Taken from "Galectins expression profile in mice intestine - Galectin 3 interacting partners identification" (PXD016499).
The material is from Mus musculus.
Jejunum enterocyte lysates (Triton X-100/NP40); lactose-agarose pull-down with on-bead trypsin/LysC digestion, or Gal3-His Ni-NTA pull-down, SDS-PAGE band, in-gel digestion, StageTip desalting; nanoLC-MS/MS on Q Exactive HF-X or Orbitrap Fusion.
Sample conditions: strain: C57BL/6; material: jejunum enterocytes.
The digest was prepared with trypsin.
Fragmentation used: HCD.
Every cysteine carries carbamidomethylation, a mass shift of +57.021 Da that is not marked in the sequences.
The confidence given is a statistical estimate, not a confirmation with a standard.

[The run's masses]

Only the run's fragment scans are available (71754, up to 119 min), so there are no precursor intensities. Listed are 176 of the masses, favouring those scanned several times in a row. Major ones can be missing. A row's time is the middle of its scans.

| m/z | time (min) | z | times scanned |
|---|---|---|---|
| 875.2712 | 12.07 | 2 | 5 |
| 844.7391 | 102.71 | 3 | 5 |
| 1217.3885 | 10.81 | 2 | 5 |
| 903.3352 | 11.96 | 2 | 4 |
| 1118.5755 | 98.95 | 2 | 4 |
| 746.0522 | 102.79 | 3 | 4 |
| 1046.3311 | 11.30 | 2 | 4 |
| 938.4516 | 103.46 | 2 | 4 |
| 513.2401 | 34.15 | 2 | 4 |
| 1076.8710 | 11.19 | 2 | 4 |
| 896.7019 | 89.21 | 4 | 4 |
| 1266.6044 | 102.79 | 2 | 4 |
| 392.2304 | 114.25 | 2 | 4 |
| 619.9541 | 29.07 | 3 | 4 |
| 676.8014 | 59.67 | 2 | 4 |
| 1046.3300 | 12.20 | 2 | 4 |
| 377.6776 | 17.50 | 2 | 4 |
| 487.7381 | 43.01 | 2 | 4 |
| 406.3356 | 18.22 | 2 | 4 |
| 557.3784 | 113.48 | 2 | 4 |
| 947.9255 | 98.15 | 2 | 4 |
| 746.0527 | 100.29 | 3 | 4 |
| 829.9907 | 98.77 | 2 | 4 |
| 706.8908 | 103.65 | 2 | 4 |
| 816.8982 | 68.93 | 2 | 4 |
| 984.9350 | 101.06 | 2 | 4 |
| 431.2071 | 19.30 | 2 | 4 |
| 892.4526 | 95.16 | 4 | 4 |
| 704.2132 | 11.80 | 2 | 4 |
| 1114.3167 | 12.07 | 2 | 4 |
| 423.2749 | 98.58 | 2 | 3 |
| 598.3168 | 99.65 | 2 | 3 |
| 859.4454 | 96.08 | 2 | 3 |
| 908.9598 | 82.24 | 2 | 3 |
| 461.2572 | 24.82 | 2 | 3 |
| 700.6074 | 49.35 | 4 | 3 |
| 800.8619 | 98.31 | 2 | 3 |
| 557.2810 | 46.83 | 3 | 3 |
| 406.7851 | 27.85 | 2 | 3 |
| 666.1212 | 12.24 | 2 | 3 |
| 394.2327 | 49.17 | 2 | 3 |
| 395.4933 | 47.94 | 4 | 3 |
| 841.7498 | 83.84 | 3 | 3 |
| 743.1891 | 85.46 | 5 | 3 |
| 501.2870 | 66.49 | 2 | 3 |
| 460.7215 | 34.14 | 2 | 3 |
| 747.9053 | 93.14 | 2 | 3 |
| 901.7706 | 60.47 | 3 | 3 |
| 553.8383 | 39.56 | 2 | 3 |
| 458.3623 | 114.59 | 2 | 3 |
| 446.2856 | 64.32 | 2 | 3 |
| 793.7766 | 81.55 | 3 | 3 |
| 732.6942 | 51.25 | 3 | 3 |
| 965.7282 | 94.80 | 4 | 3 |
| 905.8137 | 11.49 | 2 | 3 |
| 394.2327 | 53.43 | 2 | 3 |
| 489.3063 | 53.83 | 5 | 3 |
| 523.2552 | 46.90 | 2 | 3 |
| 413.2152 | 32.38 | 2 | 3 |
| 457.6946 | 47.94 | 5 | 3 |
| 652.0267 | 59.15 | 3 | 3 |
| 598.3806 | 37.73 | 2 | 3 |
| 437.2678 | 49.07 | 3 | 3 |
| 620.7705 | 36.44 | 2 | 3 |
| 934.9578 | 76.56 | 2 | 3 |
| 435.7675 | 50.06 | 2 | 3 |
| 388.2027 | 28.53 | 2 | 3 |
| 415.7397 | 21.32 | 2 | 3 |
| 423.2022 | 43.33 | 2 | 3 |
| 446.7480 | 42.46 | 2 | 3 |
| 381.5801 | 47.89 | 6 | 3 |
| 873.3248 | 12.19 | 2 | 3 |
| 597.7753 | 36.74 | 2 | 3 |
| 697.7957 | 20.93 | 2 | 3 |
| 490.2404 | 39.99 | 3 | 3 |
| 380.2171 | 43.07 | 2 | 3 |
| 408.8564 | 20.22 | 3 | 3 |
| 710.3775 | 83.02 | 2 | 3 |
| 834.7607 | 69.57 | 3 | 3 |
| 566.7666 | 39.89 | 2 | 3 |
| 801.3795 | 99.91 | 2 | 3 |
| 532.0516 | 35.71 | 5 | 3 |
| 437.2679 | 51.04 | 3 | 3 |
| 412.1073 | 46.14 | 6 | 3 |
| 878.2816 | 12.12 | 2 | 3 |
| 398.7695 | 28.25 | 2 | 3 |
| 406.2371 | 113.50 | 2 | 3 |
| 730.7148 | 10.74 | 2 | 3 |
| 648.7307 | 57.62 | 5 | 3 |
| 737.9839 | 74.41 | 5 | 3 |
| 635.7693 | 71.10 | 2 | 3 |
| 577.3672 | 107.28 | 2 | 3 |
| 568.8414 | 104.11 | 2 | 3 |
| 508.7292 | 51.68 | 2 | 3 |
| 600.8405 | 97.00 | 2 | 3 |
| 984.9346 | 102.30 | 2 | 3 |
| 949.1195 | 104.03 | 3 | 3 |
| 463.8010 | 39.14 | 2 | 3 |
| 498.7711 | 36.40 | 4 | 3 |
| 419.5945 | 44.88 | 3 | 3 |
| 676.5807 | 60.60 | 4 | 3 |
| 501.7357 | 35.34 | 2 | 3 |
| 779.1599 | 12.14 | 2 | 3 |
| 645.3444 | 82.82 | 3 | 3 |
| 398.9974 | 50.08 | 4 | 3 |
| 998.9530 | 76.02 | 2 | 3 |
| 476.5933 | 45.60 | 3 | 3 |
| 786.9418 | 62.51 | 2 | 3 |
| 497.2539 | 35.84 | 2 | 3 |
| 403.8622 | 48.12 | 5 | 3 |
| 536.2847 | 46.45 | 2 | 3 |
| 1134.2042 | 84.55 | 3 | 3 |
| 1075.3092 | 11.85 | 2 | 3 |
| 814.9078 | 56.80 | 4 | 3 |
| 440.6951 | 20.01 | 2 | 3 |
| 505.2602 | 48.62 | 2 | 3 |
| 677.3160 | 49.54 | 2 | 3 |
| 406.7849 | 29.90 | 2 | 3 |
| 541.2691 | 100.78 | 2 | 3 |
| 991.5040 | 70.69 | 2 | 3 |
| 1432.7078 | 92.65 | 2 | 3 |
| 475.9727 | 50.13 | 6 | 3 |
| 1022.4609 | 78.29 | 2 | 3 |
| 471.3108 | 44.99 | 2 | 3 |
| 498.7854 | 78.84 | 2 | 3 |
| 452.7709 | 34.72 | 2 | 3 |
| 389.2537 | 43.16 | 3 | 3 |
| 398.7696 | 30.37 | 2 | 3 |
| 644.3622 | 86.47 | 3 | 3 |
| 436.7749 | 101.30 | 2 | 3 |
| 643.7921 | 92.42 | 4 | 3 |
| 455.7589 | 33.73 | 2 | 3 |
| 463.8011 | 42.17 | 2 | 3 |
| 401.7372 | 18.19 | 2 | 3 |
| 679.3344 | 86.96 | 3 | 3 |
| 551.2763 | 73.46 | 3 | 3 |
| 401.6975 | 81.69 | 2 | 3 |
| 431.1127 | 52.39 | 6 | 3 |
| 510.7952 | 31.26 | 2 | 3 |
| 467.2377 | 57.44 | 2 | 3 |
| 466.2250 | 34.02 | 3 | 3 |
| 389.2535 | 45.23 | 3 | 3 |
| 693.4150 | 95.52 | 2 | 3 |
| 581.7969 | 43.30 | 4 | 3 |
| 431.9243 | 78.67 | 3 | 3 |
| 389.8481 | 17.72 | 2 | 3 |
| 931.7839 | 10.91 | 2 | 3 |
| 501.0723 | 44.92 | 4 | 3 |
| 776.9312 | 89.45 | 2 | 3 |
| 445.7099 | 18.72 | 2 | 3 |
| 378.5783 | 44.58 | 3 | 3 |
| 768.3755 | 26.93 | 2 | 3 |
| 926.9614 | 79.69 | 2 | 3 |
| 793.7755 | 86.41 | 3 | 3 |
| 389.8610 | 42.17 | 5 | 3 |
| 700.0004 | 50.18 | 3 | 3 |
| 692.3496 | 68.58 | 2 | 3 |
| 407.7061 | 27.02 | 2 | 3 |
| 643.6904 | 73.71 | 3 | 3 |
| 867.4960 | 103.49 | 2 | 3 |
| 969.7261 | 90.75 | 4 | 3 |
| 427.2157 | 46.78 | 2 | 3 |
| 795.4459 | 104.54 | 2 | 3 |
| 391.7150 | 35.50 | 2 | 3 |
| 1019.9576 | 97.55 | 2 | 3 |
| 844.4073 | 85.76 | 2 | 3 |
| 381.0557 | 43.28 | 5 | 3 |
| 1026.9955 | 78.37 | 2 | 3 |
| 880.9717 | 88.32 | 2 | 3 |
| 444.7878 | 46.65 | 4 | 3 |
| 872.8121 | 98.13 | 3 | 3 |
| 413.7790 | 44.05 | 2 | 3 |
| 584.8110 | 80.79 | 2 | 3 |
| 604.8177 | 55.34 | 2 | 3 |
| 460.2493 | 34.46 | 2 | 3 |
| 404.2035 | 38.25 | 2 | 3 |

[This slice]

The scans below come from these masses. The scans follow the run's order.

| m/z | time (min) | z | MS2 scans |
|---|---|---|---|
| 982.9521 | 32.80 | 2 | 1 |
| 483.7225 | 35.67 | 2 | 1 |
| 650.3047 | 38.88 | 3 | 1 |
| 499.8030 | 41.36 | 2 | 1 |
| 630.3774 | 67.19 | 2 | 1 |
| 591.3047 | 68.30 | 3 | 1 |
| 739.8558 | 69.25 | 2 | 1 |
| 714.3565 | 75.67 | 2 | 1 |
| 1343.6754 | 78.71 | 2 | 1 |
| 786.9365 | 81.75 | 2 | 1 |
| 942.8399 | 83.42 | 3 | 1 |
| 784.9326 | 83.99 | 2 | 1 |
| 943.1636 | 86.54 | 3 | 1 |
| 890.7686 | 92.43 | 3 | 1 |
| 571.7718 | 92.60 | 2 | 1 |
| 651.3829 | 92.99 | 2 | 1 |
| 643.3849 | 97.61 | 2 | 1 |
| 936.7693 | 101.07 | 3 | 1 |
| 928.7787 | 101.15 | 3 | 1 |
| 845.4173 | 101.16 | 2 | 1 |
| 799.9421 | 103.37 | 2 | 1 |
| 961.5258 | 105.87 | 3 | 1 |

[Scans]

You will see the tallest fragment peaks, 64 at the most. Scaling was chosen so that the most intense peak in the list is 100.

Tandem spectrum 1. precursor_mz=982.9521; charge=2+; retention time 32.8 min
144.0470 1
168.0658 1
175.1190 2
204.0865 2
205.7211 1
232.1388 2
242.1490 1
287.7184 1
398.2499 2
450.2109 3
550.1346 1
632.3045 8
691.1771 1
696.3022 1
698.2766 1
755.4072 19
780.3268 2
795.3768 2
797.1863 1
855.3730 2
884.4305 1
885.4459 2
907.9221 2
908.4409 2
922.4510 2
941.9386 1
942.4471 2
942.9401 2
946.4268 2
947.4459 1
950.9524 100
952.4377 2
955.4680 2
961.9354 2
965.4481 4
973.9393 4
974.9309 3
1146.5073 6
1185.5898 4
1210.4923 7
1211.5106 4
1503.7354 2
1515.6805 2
First choice: LQRELDEATESNEAM[Oxidation]GR
Estimated confidence: 0.99
Next best: none
What each peak is:
mz,ion
175.12,y1
232.14,y2
450.21,y4
780.33,y7
1210.49,y11
242.15,b2
398.25,b3
755.41,b6
884.43,b7
955.47,b8
1185.59,b10
1515.68,b13
950.95,p-CH4SO^2+
973.94,p-H2O^2+

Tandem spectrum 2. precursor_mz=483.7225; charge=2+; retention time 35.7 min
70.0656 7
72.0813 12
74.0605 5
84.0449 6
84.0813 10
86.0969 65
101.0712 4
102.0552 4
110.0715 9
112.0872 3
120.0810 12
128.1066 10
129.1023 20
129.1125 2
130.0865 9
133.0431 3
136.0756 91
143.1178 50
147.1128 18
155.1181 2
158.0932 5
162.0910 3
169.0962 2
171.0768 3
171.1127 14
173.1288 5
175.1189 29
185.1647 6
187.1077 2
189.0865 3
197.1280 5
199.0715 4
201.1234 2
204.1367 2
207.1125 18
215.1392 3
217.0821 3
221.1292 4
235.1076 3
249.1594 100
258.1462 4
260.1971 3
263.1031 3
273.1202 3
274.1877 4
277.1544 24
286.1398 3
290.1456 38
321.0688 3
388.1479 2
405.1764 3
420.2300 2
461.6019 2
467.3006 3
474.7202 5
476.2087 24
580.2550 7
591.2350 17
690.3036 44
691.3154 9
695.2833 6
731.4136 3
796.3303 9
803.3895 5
First choice: GLTDCCLK
Estimated confidence: 0.99
Next best: none
What each peak is:
mz,ion
147.11,y1
260.20,y2
420.23,y3
580.26,y4
695.28,y5
796.33,y6
171.11,b2
129.10,y1-H2O
130.09,y1-NH3
143.12,a2
474.72,p-H2O^2+
74.06,immonium T
84.08,immonium K-NH3
86.10,immonium L/I
133.04,immonium C(cam)

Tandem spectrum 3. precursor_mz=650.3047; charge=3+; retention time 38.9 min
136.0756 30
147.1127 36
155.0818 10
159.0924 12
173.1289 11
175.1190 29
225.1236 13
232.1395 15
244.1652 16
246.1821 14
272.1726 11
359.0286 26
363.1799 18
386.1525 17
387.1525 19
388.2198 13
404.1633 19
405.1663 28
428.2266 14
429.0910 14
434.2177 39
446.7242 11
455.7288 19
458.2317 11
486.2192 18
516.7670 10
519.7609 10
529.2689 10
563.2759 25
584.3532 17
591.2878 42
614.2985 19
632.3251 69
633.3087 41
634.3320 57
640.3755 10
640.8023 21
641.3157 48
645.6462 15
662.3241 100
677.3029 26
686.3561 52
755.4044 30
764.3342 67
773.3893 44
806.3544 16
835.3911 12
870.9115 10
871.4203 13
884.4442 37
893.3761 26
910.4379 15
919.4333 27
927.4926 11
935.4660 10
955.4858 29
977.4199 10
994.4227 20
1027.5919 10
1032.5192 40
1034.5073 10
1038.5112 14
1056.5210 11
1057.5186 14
Relative to scan 1, this peptide measures about 16.00 Da lighter. The peaks in common include scan 1's b6, b7, b8, y1 and y2. Moved by the same mass: scan 1's y4 to 434.22, y7 to 764.33.
First choice: LQRELDEATESNEAMGR
Estimated confidence: 0.99
Next best: none
What each peak is:
mz,ion
175.12,y1
232.14,y2
363.18,y3
434.22,y4
677.30,y6
764.33,y7
893.38,y8
994.42,y9
640.38,b5
755.40,b6
884.44,b7
955.49,b8
1056.52,b9
225.12,b2-NH3
1038.51,b9-H2O
519.76,b9-H2O^2+
927.49,a8
1057.52,b9 isotope

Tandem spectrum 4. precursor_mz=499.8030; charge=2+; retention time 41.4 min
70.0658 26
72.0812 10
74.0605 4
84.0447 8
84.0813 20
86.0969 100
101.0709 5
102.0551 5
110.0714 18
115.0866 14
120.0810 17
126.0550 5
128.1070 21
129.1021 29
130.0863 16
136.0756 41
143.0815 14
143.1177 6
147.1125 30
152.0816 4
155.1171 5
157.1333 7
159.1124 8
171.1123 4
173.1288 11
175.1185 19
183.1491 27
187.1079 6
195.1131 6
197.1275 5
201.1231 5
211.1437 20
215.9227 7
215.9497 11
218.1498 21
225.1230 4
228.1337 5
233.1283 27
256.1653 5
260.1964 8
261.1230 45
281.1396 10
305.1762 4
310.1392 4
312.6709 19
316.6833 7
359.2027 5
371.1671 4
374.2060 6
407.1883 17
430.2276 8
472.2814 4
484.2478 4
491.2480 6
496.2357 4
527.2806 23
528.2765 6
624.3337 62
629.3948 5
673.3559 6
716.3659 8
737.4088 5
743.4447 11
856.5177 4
First choice: AALNQQILK
Estimated confidence: 0.99
Next best: none
What each peak is:
mz,ion
147.11,y1
260.20,y2
629.39,y5
743.44,y6
856.52,y7
143.08,b2
256.17,b3
129.10,y1-H2O
130.09,y1-NH3
115.09,a2
371.17,internal NQQ
484.25,internal LNQQ
84.04,immonium Q-NH3
84.08,immonium K-NH3
86.10,immonium L/I
101.07,immonium Q

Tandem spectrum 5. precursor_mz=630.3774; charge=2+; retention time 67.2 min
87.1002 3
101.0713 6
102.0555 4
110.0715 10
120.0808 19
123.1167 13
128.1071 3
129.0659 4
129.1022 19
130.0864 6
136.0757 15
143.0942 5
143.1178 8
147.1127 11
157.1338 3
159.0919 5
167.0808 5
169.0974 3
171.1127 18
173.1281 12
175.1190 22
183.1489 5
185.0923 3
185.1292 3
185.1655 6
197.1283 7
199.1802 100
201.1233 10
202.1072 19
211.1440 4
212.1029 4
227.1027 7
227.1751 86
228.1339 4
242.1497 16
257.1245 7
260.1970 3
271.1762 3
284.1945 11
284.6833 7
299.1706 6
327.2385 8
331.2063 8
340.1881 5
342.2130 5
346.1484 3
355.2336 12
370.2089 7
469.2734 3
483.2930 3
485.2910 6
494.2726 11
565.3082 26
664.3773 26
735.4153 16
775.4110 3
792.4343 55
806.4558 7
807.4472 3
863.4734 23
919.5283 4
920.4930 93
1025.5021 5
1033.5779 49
First choice: LLLGAGAVAYGVR
Estimated confidence: 0.99
Next best: none
What each peak is:
mz,ion
175.12,y1
331.21,y3
494.27,y4
565.31,y5
664.38,y6
735.42,y7
792.43,y8
863.47,y9
920.49,y10
1033.58,y11
227.18,b2
775.41,y8-NH3
199.18,a2
101.07,internal GA-CO
129.07,internal GA
143.12,internal LG-CO
171.11,internal LG
228.13,internal GAV
242.15,internal LGA
257.12,internal GAGA
284.19,internal LLG
299.17,internal LGAG
355.23,internal LLGA
136.08,immonium Y

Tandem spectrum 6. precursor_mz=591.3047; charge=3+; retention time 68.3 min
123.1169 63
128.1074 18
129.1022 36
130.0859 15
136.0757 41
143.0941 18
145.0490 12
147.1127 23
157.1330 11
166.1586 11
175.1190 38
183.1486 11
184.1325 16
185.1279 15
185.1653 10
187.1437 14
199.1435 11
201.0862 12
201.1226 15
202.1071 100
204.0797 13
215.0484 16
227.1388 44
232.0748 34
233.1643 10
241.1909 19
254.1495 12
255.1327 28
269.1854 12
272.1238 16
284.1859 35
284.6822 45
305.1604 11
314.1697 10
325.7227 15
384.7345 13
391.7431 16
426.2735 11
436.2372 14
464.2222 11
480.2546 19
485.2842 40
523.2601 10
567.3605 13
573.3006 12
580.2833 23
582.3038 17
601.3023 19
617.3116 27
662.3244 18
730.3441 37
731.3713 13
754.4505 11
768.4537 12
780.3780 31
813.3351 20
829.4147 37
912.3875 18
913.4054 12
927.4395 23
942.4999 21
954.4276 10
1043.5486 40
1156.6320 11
First choice: ACLAEAITLVESTHTR
Estimated confidence: 0.99
Next best: none
What each peak is:
mz,ion
175.12,y1
601.30,y5
730.34,y6
829.41,y7
942.50,y8
1043.55,y9
1156.63,y10
232.07,b2
204.08,a2

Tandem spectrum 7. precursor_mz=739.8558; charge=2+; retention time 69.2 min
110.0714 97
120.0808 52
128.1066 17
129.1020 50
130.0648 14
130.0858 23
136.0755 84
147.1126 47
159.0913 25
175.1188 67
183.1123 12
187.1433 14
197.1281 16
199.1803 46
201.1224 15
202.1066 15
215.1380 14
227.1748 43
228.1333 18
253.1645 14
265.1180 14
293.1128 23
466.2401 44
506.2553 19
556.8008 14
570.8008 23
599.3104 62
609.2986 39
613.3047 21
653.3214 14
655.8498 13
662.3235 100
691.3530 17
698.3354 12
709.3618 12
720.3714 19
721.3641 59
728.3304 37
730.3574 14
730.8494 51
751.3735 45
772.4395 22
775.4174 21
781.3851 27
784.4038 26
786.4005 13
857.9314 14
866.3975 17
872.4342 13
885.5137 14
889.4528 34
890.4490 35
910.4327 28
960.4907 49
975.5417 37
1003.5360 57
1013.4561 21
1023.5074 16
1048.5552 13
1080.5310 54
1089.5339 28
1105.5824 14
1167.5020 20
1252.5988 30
First choice: [Acetyl]-IRWDDGLDQYR
Estimated confidence: 0.75
Next best: none
What each peak is:
mz,ion
175.12,y1
466.24,y3
751.37,y6
866.40,y7
1167.50,y9
613.30,b4
728.33,b5
1013.46,b8
128.11,a1
730.85,p-H2O^2+
136.08,immonium Y
159.09,immonium W

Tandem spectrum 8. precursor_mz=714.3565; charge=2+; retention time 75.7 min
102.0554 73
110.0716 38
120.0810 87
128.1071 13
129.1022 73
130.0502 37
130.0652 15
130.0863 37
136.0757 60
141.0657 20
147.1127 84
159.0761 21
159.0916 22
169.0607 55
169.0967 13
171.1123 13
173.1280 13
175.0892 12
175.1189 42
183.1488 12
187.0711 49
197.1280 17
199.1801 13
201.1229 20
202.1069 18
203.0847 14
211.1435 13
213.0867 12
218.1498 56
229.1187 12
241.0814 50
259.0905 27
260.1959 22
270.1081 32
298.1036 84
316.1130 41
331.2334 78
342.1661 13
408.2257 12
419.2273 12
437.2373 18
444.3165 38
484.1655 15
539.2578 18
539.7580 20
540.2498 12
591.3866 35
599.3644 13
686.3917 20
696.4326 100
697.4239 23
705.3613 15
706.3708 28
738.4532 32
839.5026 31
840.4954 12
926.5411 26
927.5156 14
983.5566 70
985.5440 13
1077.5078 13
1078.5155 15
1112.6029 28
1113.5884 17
First choice: EGEEGSTFFILAK
Estimated confidence: 0.99
Next best: none
What each peak is:
mz,ion
147.11,y1
218.15,y2
331.23,y3
444.32,y4
591.39,y5
738.45,y6
839.50,y7
926.54,y8
983.56,y9
1112.60,y10
187.07,b2
316.11,b3
129.10,y1-H2O
130.09,y1-NH3
201.12,y2-NH3
169.06,b2-H2O
298.10,b3-H2O
484.17,b5-H2O
102.06,a1
159.08,a2
241.08,internal EE-H2O
259.09,internal EE
408.23,internal FFI
120.08,immonium F

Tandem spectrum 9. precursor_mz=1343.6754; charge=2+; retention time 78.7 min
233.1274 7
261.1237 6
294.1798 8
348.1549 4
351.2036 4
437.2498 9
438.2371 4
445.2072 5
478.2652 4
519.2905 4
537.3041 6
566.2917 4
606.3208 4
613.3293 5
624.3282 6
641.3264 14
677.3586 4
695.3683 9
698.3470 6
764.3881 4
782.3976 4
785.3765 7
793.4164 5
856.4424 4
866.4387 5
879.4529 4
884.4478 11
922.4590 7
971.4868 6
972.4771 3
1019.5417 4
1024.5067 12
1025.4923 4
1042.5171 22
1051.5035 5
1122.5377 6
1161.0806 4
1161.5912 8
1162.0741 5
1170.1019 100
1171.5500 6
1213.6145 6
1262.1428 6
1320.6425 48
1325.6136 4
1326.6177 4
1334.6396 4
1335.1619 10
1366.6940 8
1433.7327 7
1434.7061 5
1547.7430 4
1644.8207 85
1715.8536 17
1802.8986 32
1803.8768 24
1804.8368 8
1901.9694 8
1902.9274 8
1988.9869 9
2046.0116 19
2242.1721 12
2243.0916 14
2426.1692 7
First choice: YPSPPVGSVSAPNLPTAEENLEYVR
Estimated confidence: 0.99
Next best: none
What each peak is:
mz,ion
437.25,y3
566.29,y4
793.42,y6
922.46,y7
1051.50,y8
1122.54,y9
1320.64,y11
1433.73,y12
1547.74,y13
1644.82,y14
1715.85,y15
1802.90,y16
1901.97,y17
1988.99,y18
2046.01,y19
1170.10,y22^2+
1213.61,y23^2+
1262.14,y24^2+
261.12,b2
348.15,b3
445.21,b4
641.33,b6
698.35,b7
785.38,b8
884.45,b9
971.49,b10
1042.52,b11
1366.69,b14
1161.08,y22-H2O^2+
1161.59,y22-NH3^2+
866.44,b9-H2O
1024.51,b11-H2O
233.13,a2
613.33,a6
1335.16,p-NH3^2+
294.18,internal PPV
351.20,internal PPVG
438.24,internal PPVGS
478.27,internal PSPPV
537.30,internal PPVGSV

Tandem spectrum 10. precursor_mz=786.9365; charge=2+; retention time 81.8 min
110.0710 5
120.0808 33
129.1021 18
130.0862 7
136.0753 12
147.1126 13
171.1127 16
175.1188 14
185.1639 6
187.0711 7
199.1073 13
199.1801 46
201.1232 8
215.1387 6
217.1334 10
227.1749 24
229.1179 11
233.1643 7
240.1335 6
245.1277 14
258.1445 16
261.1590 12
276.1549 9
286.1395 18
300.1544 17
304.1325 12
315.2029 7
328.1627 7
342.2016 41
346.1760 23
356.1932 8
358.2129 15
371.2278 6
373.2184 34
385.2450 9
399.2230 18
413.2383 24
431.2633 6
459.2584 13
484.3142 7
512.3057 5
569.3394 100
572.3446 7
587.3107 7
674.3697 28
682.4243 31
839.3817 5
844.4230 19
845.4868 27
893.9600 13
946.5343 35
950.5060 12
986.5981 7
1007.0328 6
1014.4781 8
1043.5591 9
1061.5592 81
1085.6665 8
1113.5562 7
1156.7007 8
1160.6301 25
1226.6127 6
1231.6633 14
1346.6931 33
First choice: LLDAVDTYIPVPTR
Estimated confidence: 0.99
Next best: none
What each peak is:
mz,ion
175.12,y1
373.22,y3
569.34,y5
682.42,y6
845.49,y7
946.53,y8
1061.56,y9
1160.63,y10
1231.66,y11
1346.69,y12
227.17,b2
342.20,b3
413.24,b4
512.31,b5
356.19,y3-NH3
1043.56,y9-H2O
199.18,a2
385.25,a4
484.31,a5
171.11,internal AV
187.07,internal DA
201.12,internal LD-CO
229.12,internal LD
286.14,internal DAV
300.15,internal LDA
399.22,internal LDAV
136.08,immonium Y
Probable co-eluting peptide: TPFLLVGTQIDLRDDPSTIEK/3 at m/z 786.76, with y1 147.11, b2 199.11, y2 276.15, b3 346.18, b4 459.26, b5 572.34, y6 674.37

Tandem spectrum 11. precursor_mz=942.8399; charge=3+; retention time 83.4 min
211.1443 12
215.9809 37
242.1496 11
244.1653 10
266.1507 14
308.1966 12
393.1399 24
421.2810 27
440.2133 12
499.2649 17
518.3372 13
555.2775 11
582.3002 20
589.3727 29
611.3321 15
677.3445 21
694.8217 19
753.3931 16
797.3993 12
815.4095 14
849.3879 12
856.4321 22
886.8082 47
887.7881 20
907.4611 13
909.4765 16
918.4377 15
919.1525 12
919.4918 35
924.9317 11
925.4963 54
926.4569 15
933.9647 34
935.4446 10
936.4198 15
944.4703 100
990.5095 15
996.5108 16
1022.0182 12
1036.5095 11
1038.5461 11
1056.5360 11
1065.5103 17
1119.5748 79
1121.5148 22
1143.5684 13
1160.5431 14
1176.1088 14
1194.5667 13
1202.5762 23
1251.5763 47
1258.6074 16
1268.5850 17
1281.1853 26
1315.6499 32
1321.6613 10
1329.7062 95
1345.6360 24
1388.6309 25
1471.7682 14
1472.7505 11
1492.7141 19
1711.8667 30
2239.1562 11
First choice: APPPLLPVAASTPILHGEFGSYPANGPR
Estimated confidence: 0.90
Next best: none
What each peak is:
mz,ion
611.33,y6
918.44,y9
1065.51,y10
1194.57,y11
1251.58,y12
1388.63,y13
694.82,y13^2+
1711.87,y16
856.43,y16^2+
1119.57,y22^2+
1176.11,y23^2+
1281.19,y25^2+
1329.71,y26^2+
886.81,y26^3+
919.15,y27^3+
266.15,b3
589.37,b6
242.15,internal VAA
308.20,internal PPL
421.28,internal PPLL
518.34,internal PPPLL
919.49,y27^3+ isotope

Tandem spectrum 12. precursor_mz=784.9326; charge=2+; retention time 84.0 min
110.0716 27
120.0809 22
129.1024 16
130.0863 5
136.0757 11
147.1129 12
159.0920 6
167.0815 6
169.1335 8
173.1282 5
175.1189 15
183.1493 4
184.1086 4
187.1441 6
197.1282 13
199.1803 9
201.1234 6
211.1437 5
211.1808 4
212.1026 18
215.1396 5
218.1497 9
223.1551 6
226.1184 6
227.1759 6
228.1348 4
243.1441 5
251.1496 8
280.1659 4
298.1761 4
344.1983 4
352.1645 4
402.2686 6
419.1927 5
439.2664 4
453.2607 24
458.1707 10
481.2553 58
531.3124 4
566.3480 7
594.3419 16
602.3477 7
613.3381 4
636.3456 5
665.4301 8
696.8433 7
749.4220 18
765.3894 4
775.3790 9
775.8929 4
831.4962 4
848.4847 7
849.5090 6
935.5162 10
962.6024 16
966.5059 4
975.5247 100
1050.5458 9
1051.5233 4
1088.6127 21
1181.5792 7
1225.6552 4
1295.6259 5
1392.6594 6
First choice: [Delta:H(2)C(2)]-LGFHLPLEVAYQR
Estimated confidence: 0.85
Next best: none
What each peak is:
mz,ion
175.12,y1
636.35,y5
765.39,y6
975.52,y8
1088.61,y9
613.34,y10^2+
197.13,b2
344.20,b3
481.26,b4
594.34,b5
169.13,a2
453.26,a4
566.35,a5
183.15,internal LP-CO
211.14,internal LP
223.16,internal HL-CO
251.15,internal HL
110.07,immonium H
120.08,immonium F
136.08,immonium Y

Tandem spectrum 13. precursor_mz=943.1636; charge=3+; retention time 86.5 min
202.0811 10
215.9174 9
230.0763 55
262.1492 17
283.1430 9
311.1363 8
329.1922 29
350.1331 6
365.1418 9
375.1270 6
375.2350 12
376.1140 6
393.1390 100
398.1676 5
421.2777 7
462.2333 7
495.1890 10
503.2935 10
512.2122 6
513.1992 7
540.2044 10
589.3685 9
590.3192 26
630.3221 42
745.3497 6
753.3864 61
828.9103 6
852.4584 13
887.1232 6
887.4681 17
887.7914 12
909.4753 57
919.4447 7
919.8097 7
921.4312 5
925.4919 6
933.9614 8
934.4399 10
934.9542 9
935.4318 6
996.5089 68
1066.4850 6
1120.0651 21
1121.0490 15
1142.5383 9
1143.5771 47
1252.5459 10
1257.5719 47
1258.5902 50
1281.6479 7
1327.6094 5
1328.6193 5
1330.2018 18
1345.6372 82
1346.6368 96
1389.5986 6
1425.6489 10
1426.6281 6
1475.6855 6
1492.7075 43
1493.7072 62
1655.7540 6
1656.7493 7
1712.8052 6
First choice: APPPLLPVAASTPILHGEFGSYPAN[Deamidated]GPR
Estimated confidence: 0.50
Next best: none
What each peak is:
mz,ion
329.19,y3
919.44,y9
1066.49,y10
1252.55,y12
1389.60,y13
1712.81,y16
1120.07,y22^2+
1281.65,y25^2+
1330.20,y26^2+
887.12,y26^3+
589.37,b6

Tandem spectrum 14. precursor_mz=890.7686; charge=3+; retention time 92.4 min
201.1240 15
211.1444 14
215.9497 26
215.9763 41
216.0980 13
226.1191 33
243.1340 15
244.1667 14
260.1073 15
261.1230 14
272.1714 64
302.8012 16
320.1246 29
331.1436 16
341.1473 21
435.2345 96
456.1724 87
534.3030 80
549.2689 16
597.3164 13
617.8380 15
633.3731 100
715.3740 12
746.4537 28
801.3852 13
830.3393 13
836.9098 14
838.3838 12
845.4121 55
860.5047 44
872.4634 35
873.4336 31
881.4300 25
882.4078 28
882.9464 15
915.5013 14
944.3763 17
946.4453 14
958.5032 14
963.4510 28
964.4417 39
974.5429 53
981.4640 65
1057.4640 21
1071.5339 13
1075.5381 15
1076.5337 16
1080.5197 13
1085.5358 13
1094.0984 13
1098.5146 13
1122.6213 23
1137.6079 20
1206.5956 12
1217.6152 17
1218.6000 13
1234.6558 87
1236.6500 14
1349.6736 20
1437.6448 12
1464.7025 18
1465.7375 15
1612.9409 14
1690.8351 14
First choice: FGDLSFTNVPQDDPYNNLVVYPR
Estimated confidence: 0.99
Next best: none
What each peak is:
mz,ion
272.17,y2
435.23,y3
534.30,y4
633.37,y5
746.45,y6
860.50,y7
974.54,y8
1137.61,y9
1234.66,y10
617.84,y10^2+
1349.67,y11
1464.70,y12
845.41,y14^2+
320.12,b3
882.41,b8
981.46,b9
1206.60,b11
1217.62,y10-NH3
836.91,y14-NH3^2+
963.45,b9-H2O
964.44,b9-NH3
201.12,internal LS
216.10,internal TN
226.12,internal PQ
261.12,internal PY
341.15,internal PQD
456.17,internal PQDD

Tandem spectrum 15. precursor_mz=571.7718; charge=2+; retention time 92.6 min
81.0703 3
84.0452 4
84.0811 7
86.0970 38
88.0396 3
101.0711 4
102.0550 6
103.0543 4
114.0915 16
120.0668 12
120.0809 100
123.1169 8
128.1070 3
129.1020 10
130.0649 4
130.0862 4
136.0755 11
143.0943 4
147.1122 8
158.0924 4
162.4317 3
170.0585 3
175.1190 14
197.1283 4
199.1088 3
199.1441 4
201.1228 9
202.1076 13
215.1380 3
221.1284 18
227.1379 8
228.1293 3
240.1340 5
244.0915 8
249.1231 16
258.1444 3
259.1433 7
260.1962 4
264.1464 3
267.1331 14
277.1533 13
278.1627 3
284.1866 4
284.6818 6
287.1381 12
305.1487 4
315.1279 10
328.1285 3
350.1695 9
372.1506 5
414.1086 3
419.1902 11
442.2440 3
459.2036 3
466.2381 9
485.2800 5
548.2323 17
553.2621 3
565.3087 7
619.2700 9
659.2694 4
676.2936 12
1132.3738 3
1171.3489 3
First choice: [Acetyl]-VYNEAGVTFT
Estimated confidence: 0.90
Next best: none
What each peak is:
mz,ion
120.07,y1
267.13,y2
305.15,b2
419.19,b3
548.23,b4
619.27,b5
676.29,b6
102.06,y1-H2O
249.12,y2-H2O
350.17,y3-H2O
287.14,b2-H2O
659.27,b6-NH3
114.09,a1
277.15,a2
201.12,internal VT
240.13,internal GVT-H2O
244.09,internal NE
258.14,internal GVT
315.13,internal NEA
372.15,internal NEAG
84.05,immonium E-H2O
120.08,immonium F
136.08,immonium Y

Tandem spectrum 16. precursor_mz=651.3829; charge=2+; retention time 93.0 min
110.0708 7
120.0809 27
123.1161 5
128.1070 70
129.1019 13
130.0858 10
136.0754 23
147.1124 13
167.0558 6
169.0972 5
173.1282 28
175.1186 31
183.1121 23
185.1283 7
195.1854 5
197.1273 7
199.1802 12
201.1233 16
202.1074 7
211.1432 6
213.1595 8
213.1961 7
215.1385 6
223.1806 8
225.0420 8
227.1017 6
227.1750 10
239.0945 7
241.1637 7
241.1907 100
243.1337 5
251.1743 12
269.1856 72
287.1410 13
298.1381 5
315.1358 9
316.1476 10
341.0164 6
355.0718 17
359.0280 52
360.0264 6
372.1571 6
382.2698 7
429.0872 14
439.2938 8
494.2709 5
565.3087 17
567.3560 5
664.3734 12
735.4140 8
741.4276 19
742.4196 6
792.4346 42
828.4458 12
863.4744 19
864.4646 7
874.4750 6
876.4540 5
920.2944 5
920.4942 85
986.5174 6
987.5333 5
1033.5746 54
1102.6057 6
Against scan 5, this peptide measures about 42.01 Da heavier. The peaks in common include scan 5's y4, y5, y6, y7, y8, y9, y10 and y11. Moved by the same mass: that scan's b2 to 269.19.
First choice: [Acetyl]-LLLGAGAVAYGVR
Estimated confidence: 0.75
Next best: none
What each peak is:
mz,ion
175.12,y1
494.27,y4
565.31,y5
664.37,y6
735.41,y7
792.43,y8
863.47,y9
920.49,y10
1033.57,y11
269.19,b2
382.27,b3
439.29,b4
251.17,b2-H2O
128.11,a1
241.19,a2
199.18,internal LL-CO
227.18,internal LL
136.08,immonium Y

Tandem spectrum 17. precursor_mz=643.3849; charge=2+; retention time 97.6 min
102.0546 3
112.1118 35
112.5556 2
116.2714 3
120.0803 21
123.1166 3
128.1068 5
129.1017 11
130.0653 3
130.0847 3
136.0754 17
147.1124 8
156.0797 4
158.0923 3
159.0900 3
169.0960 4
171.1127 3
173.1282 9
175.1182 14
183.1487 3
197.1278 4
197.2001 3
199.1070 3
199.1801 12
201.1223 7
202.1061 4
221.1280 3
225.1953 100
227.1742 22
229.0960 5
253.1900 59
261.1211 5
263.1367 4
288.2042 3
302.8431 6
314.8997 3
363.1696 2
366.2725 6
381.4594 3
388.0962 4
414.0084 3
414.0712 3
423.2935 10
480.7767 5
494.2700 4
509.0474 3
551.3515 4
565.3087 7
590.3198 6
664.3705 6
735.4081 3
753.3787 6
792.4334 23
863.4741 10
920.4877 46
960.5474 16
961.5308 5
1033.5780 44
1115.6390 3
Compared with scan 5, the neutral mass is about 26.02 Da heavier. Shared peaks include scan 5's y4, y5, y6, y7, y8, y9, y10 and y11. Shifted by that mass: scan 5's b2 to 253.19.
First choice: [Delta:H(2)C(2)]-LLLGAGAVAYGVR
Estimated confidence: 0.80
Next best: none
What each peak is:
mz,ion
175.12,y1
494.27,y4
565.31,y5
664.37,y6
735.41,y7
792.43,y8
863.47,y9
920.49,y10
1033.58,y11
253.19,b2
366.27,b3
423.29,b4
551.35,b6
158.09,y1-NH3
112.11,a1
225.20,a2
171.11,internal LG
199.18,internal LL-CO
227.17,internal LL
136.08,immonium Y

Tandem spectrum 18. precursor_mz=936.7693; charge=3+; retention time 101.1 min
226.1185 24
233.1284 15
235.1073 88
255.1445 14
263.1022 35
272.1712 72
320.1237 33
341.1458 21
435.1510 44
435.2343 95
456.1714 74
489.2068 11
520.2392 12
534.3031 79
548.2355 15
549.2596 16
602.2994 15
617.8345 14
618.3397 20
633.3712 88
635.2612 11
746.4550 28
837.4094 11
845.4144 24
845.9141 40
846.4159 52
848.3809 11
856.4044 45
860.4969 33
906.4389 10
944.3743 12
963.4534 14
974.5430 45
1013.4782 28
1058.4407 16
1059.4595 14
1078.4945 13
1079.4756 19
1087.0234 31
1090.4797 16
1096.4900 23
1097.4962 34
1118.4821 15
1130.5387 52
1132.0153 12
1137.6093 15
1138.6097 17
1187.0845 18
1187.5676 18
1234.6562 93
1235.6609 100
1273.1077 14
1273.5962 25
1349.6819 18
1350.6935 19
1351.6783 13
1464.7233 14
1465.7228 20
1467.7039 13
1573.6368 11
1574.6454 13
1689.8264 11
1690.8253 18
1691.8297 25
First choice: DFGDLSFTNVPQDNPYNNLVVYPR with an aluminium ion in place of three protons (+23.958 Da); the site is not settled
Estimated confidence: 0.90
Next best: none
What each peak is:
mz,ion
272.17,y2
435.23,y3
534.30,y4
633.37,y5
746.46,y6
860.50,y7
974.54,y8
1137.61,y9
1234.66,y10
617.83,y10^2+
906.44,y15^2+
963.45,y16^2+
1187.57,y20^2+
1273.60,y22^2+
263.10,b2
320.12,b3
435.15,b4
548.24,b5
635.26,b6
1096.49,b10
1574.65,b14
255.14,y2-NH3
848.38,y14-NH3^2+
1079.48,b10-NH3
235.11,a2
520.24,a5
226.12,internal PQ
489.21,internal NPYN
618.34,y10^2+ isotope
1138.61,y9 isotope
1235.66,y10 isotope

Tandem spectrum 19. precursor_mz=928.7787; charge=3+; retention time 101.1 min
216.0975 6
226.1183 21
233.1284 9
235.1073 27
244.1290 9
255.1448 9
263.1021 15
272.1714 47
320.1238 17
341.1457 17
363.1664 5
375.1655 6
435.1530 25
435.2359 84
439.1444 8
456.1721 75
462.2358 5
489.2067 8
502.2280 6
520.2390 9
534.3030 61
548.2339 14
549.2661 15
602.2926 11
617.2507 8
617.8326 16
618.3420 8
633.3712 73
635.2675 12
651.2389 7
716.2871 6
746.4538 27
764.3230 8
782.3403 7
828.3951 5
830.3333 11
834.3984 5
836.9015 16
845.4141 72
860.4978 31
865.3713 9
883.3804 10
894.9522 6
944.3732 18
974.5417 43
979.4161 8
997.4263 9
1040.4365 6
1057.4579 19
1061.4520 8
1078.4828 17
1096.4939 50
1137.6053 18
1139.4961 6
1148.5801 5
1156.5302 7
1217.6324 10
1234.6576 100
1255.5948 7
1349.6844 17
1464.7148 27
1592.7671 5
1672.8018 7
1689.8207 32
Against scan 18, this peptide measures about 23.97 Da lighter. The peaks in common include scan 18's y4, y5, y6, y7, y8, y9, y10 and y10^2+.
First choice: DFGDLSFTNVPQDNPYNNLVVYPR
Estimated confidence: 0.99
Next best: none
What each peak is:
mz,ion
272.17,y2
435.24,y3
534.30,y4
633.37,y5
746.45,y6
860.50,y7
974.54,y8
1137.61,y9
1234.66,y10
617.83,y10^2+
263.10,b2
320.12,b3
435.15,b4
548.23,b5
635.27,b6
782.34,b7
883.38,b8
997.43,b9
1096.49,b10
255.14,y2-NH3
1217.63,y10-NH3
617.25,b6-H2O
764.32,b7-H2O
865.37,b8-H2O
979.42,b9-H2O
1078.48,b10-H2O
235.11,a2
520.24,a5
216.10,internal TN
226.12,internal PQ
341.15,internal PQD
363.17,internal FTN
375.17,internal NPY
462.24,internal FTNV
489.21,internal NPYN
602.29,internal PYNNL

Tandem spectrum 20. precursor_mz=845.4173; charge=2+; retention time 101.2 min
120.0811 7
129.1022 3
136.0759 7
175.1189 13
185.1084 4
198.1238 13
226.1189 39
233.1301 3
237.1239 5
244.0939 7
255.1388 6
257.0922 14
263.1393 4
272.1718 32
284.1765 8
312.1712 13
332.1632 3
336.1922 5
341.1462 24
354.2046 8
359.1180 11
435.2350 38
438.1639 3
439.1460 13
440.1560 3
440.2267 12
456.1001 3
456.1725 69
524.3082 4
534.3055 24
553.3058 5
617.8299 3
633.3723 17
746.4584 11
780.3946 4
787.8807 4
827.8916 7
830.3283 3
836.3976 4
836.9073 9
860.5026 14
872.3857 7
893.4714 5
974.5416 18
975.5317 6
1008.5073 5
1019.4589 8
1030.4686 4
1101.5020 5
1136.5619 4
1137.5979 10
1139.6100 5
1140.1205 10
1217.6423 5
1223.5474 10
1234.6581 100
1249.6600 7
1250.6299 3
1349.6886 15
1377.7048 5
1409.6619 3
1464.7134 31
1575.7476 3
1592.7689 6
Compared with scan 14, this peptide measures about 980.46 Da lighter. Shared peaks include that scan's y6, y7, y8, y9, y10, y10^2+, y11 and y12.
First choice: PQDDPYNNLVVYPR
Estimated confidence: 0.99
Next best: none
What each peak is:
mz,ion
175.12,y1
272.17,y2
435.24,y3
534.31,y4
633.37,y5
746.46,y6
860.50,y7
974.54,y8
1137.60,y9
1234.66,y10
617.83,y10^2+
1349.69,y11
1464.71,y12
1592.77,y13
226.12,b2
341.15,b3
456.17,b4
830.33,b7
1217.64,y10-NH3
1575.75,y13-NH3
787.88,y13-H2O^2+
438.16,b4-H2O
439.15,b4-NH3
198.12,a2
836.91,p-NH3^2+
244.09,internal QD
263.14,internal VY
359.12,internal QDD
136.08,immonium Y

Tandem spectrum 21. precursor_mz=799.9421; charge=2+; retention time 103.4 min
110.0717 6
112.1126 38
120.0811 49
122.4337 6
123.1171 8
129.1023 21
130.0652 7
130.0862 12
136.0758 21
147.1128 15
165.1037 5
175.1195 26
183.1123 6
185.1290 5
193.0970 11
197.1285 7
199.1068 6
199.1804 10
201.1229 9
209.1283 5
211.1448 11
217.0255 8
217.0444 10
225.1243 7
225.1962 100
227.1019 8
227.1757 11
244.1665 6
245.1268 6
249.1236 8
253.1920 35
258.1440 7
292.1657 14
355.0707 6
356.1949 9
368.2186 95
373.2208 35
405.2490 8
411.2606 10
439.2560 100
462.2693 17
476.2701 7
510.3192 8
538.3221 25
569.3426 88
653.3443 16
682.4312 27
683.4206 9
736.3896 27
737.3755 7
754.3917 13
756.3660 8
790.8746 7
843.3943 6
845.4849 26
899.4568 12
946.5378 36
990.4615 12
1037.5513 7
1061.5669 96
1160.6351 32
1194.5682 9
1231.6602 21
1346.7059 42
Relative to scan 10, the neutral mass is about 26.01 Da heavier. Recurring here: that scan's y5, y6, y7, y8, y9, y10, y11 and y12. Shifted by that mass: that scan's b2 to 253.19, b3 to 368.22, b4 to 439.26, b5 to 538.32.
First choice: [Delta:H(2)C(2)]-LLDAVDTYIPVPTR
Estimated confidence: 0.85
Next best: none
What each peak is:
mz,ion
175.12,y1
373.22,y3
569.34,y5
682.43,y6
845.48,y7
946.54,y8
1061.57,y9
1160.64,y10
1231.66,y11
1346.71,y12
253.19,b2
368.22,b3
439.26,b4
538.32,b5
356.19,y3-NH3
736.39,b7-H2O
899.46,b8-H2O
112.11,a1
225.20,a2
411.26,a4
197.13,internal PV
199.11,internal PT
211.14,internal IP
136.08,immonium Y

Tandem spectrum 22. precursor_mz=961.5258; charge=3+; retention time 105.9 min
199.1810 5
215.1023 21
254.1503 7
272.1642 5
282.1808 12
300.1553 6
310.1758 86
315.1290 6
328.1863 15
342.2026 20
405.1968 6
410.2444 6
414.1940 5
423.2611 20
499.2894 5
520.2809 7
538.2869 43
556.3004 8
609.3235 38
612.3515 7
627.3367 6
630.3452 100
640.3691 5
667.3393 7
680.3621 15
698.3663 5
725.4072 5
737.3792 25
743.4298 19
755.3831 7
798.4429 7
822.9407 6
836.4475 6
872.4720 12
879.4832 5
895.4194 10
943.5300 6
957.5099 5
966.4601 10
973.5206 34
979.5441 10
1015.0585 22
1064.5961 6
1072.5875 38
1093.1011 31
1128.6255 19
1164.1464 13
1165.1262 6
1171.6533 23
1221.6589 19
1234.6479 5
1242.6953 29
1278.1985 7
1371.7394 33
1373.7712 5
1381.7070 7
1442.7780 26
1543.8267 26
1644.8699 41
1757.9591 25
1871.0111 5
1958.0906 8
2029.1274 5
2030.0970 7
First choice: none found

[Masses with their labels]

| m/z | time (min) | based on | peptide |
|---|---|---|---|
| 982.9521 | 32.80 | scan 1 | LQRELDEATESNEAM[Oxidation]GR |
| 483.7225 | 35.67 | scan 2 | GLTDCCLK |
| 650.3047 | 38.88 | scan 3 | LQRELDEATESNEAMGR |
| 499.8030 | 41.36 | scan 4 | AALNQQILK |
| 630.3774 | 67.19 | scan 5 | LLLGAGAVAYGVR |
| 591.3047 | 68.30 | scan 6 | ACLAEAITLVESTHTR |
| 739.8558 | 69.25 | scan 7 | [Acetyl]-IRWDDGLDQYR (uncertain) |
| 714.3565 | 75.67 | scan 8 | EGEEGSTFFILAK |
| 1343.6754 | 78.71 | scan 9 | YPSPPVGSVSAPNLPTAEENLEYVR |
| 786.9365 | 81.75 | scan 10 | LLDAVDTYIPVPTR |
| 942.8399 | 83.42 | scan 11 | APPPLLPVAASTPILHGEFGSYPANGPR |
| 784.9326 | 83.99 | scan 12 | [Delta:H(2)C(2)]-LGFHLPLEVAYQR |
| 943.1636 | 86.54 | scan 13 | APPPLLPVAASTPILHGEFGSYPAN[Deamidated]GPR (only a guess) |
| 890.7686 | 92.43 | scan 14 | FGDLSFTNVPQDDPYNNLVVYPR |
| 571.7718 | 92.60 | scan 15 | [Acetyl]-VYNEAGVTFT |
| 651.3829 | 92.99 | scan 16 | [Acetyl]-LLLGAGAVAYGVR (uncertain) |
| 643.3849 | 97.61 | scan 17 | [Delta:H(2)C(2)]-LLLGAGAVAYGVR (uncertain) |
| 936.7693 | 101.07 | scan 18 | DFGDLSFTNVPQDNPYNNLVVYPR, carrying an aluminium ion in place of three protons (+23.958 Da) at an undetermined site |
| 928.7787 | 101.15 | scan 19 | DFGDLSFTNVPQDNPYNNLVVYPR |
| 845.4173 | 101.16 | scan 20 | PQDDPYNNLVVYPR |
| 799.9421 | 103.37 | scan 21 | [Delta:H(2)C(2)]-LLDAVDTYIPVPTR |
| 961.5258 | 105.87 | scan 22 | not assigned |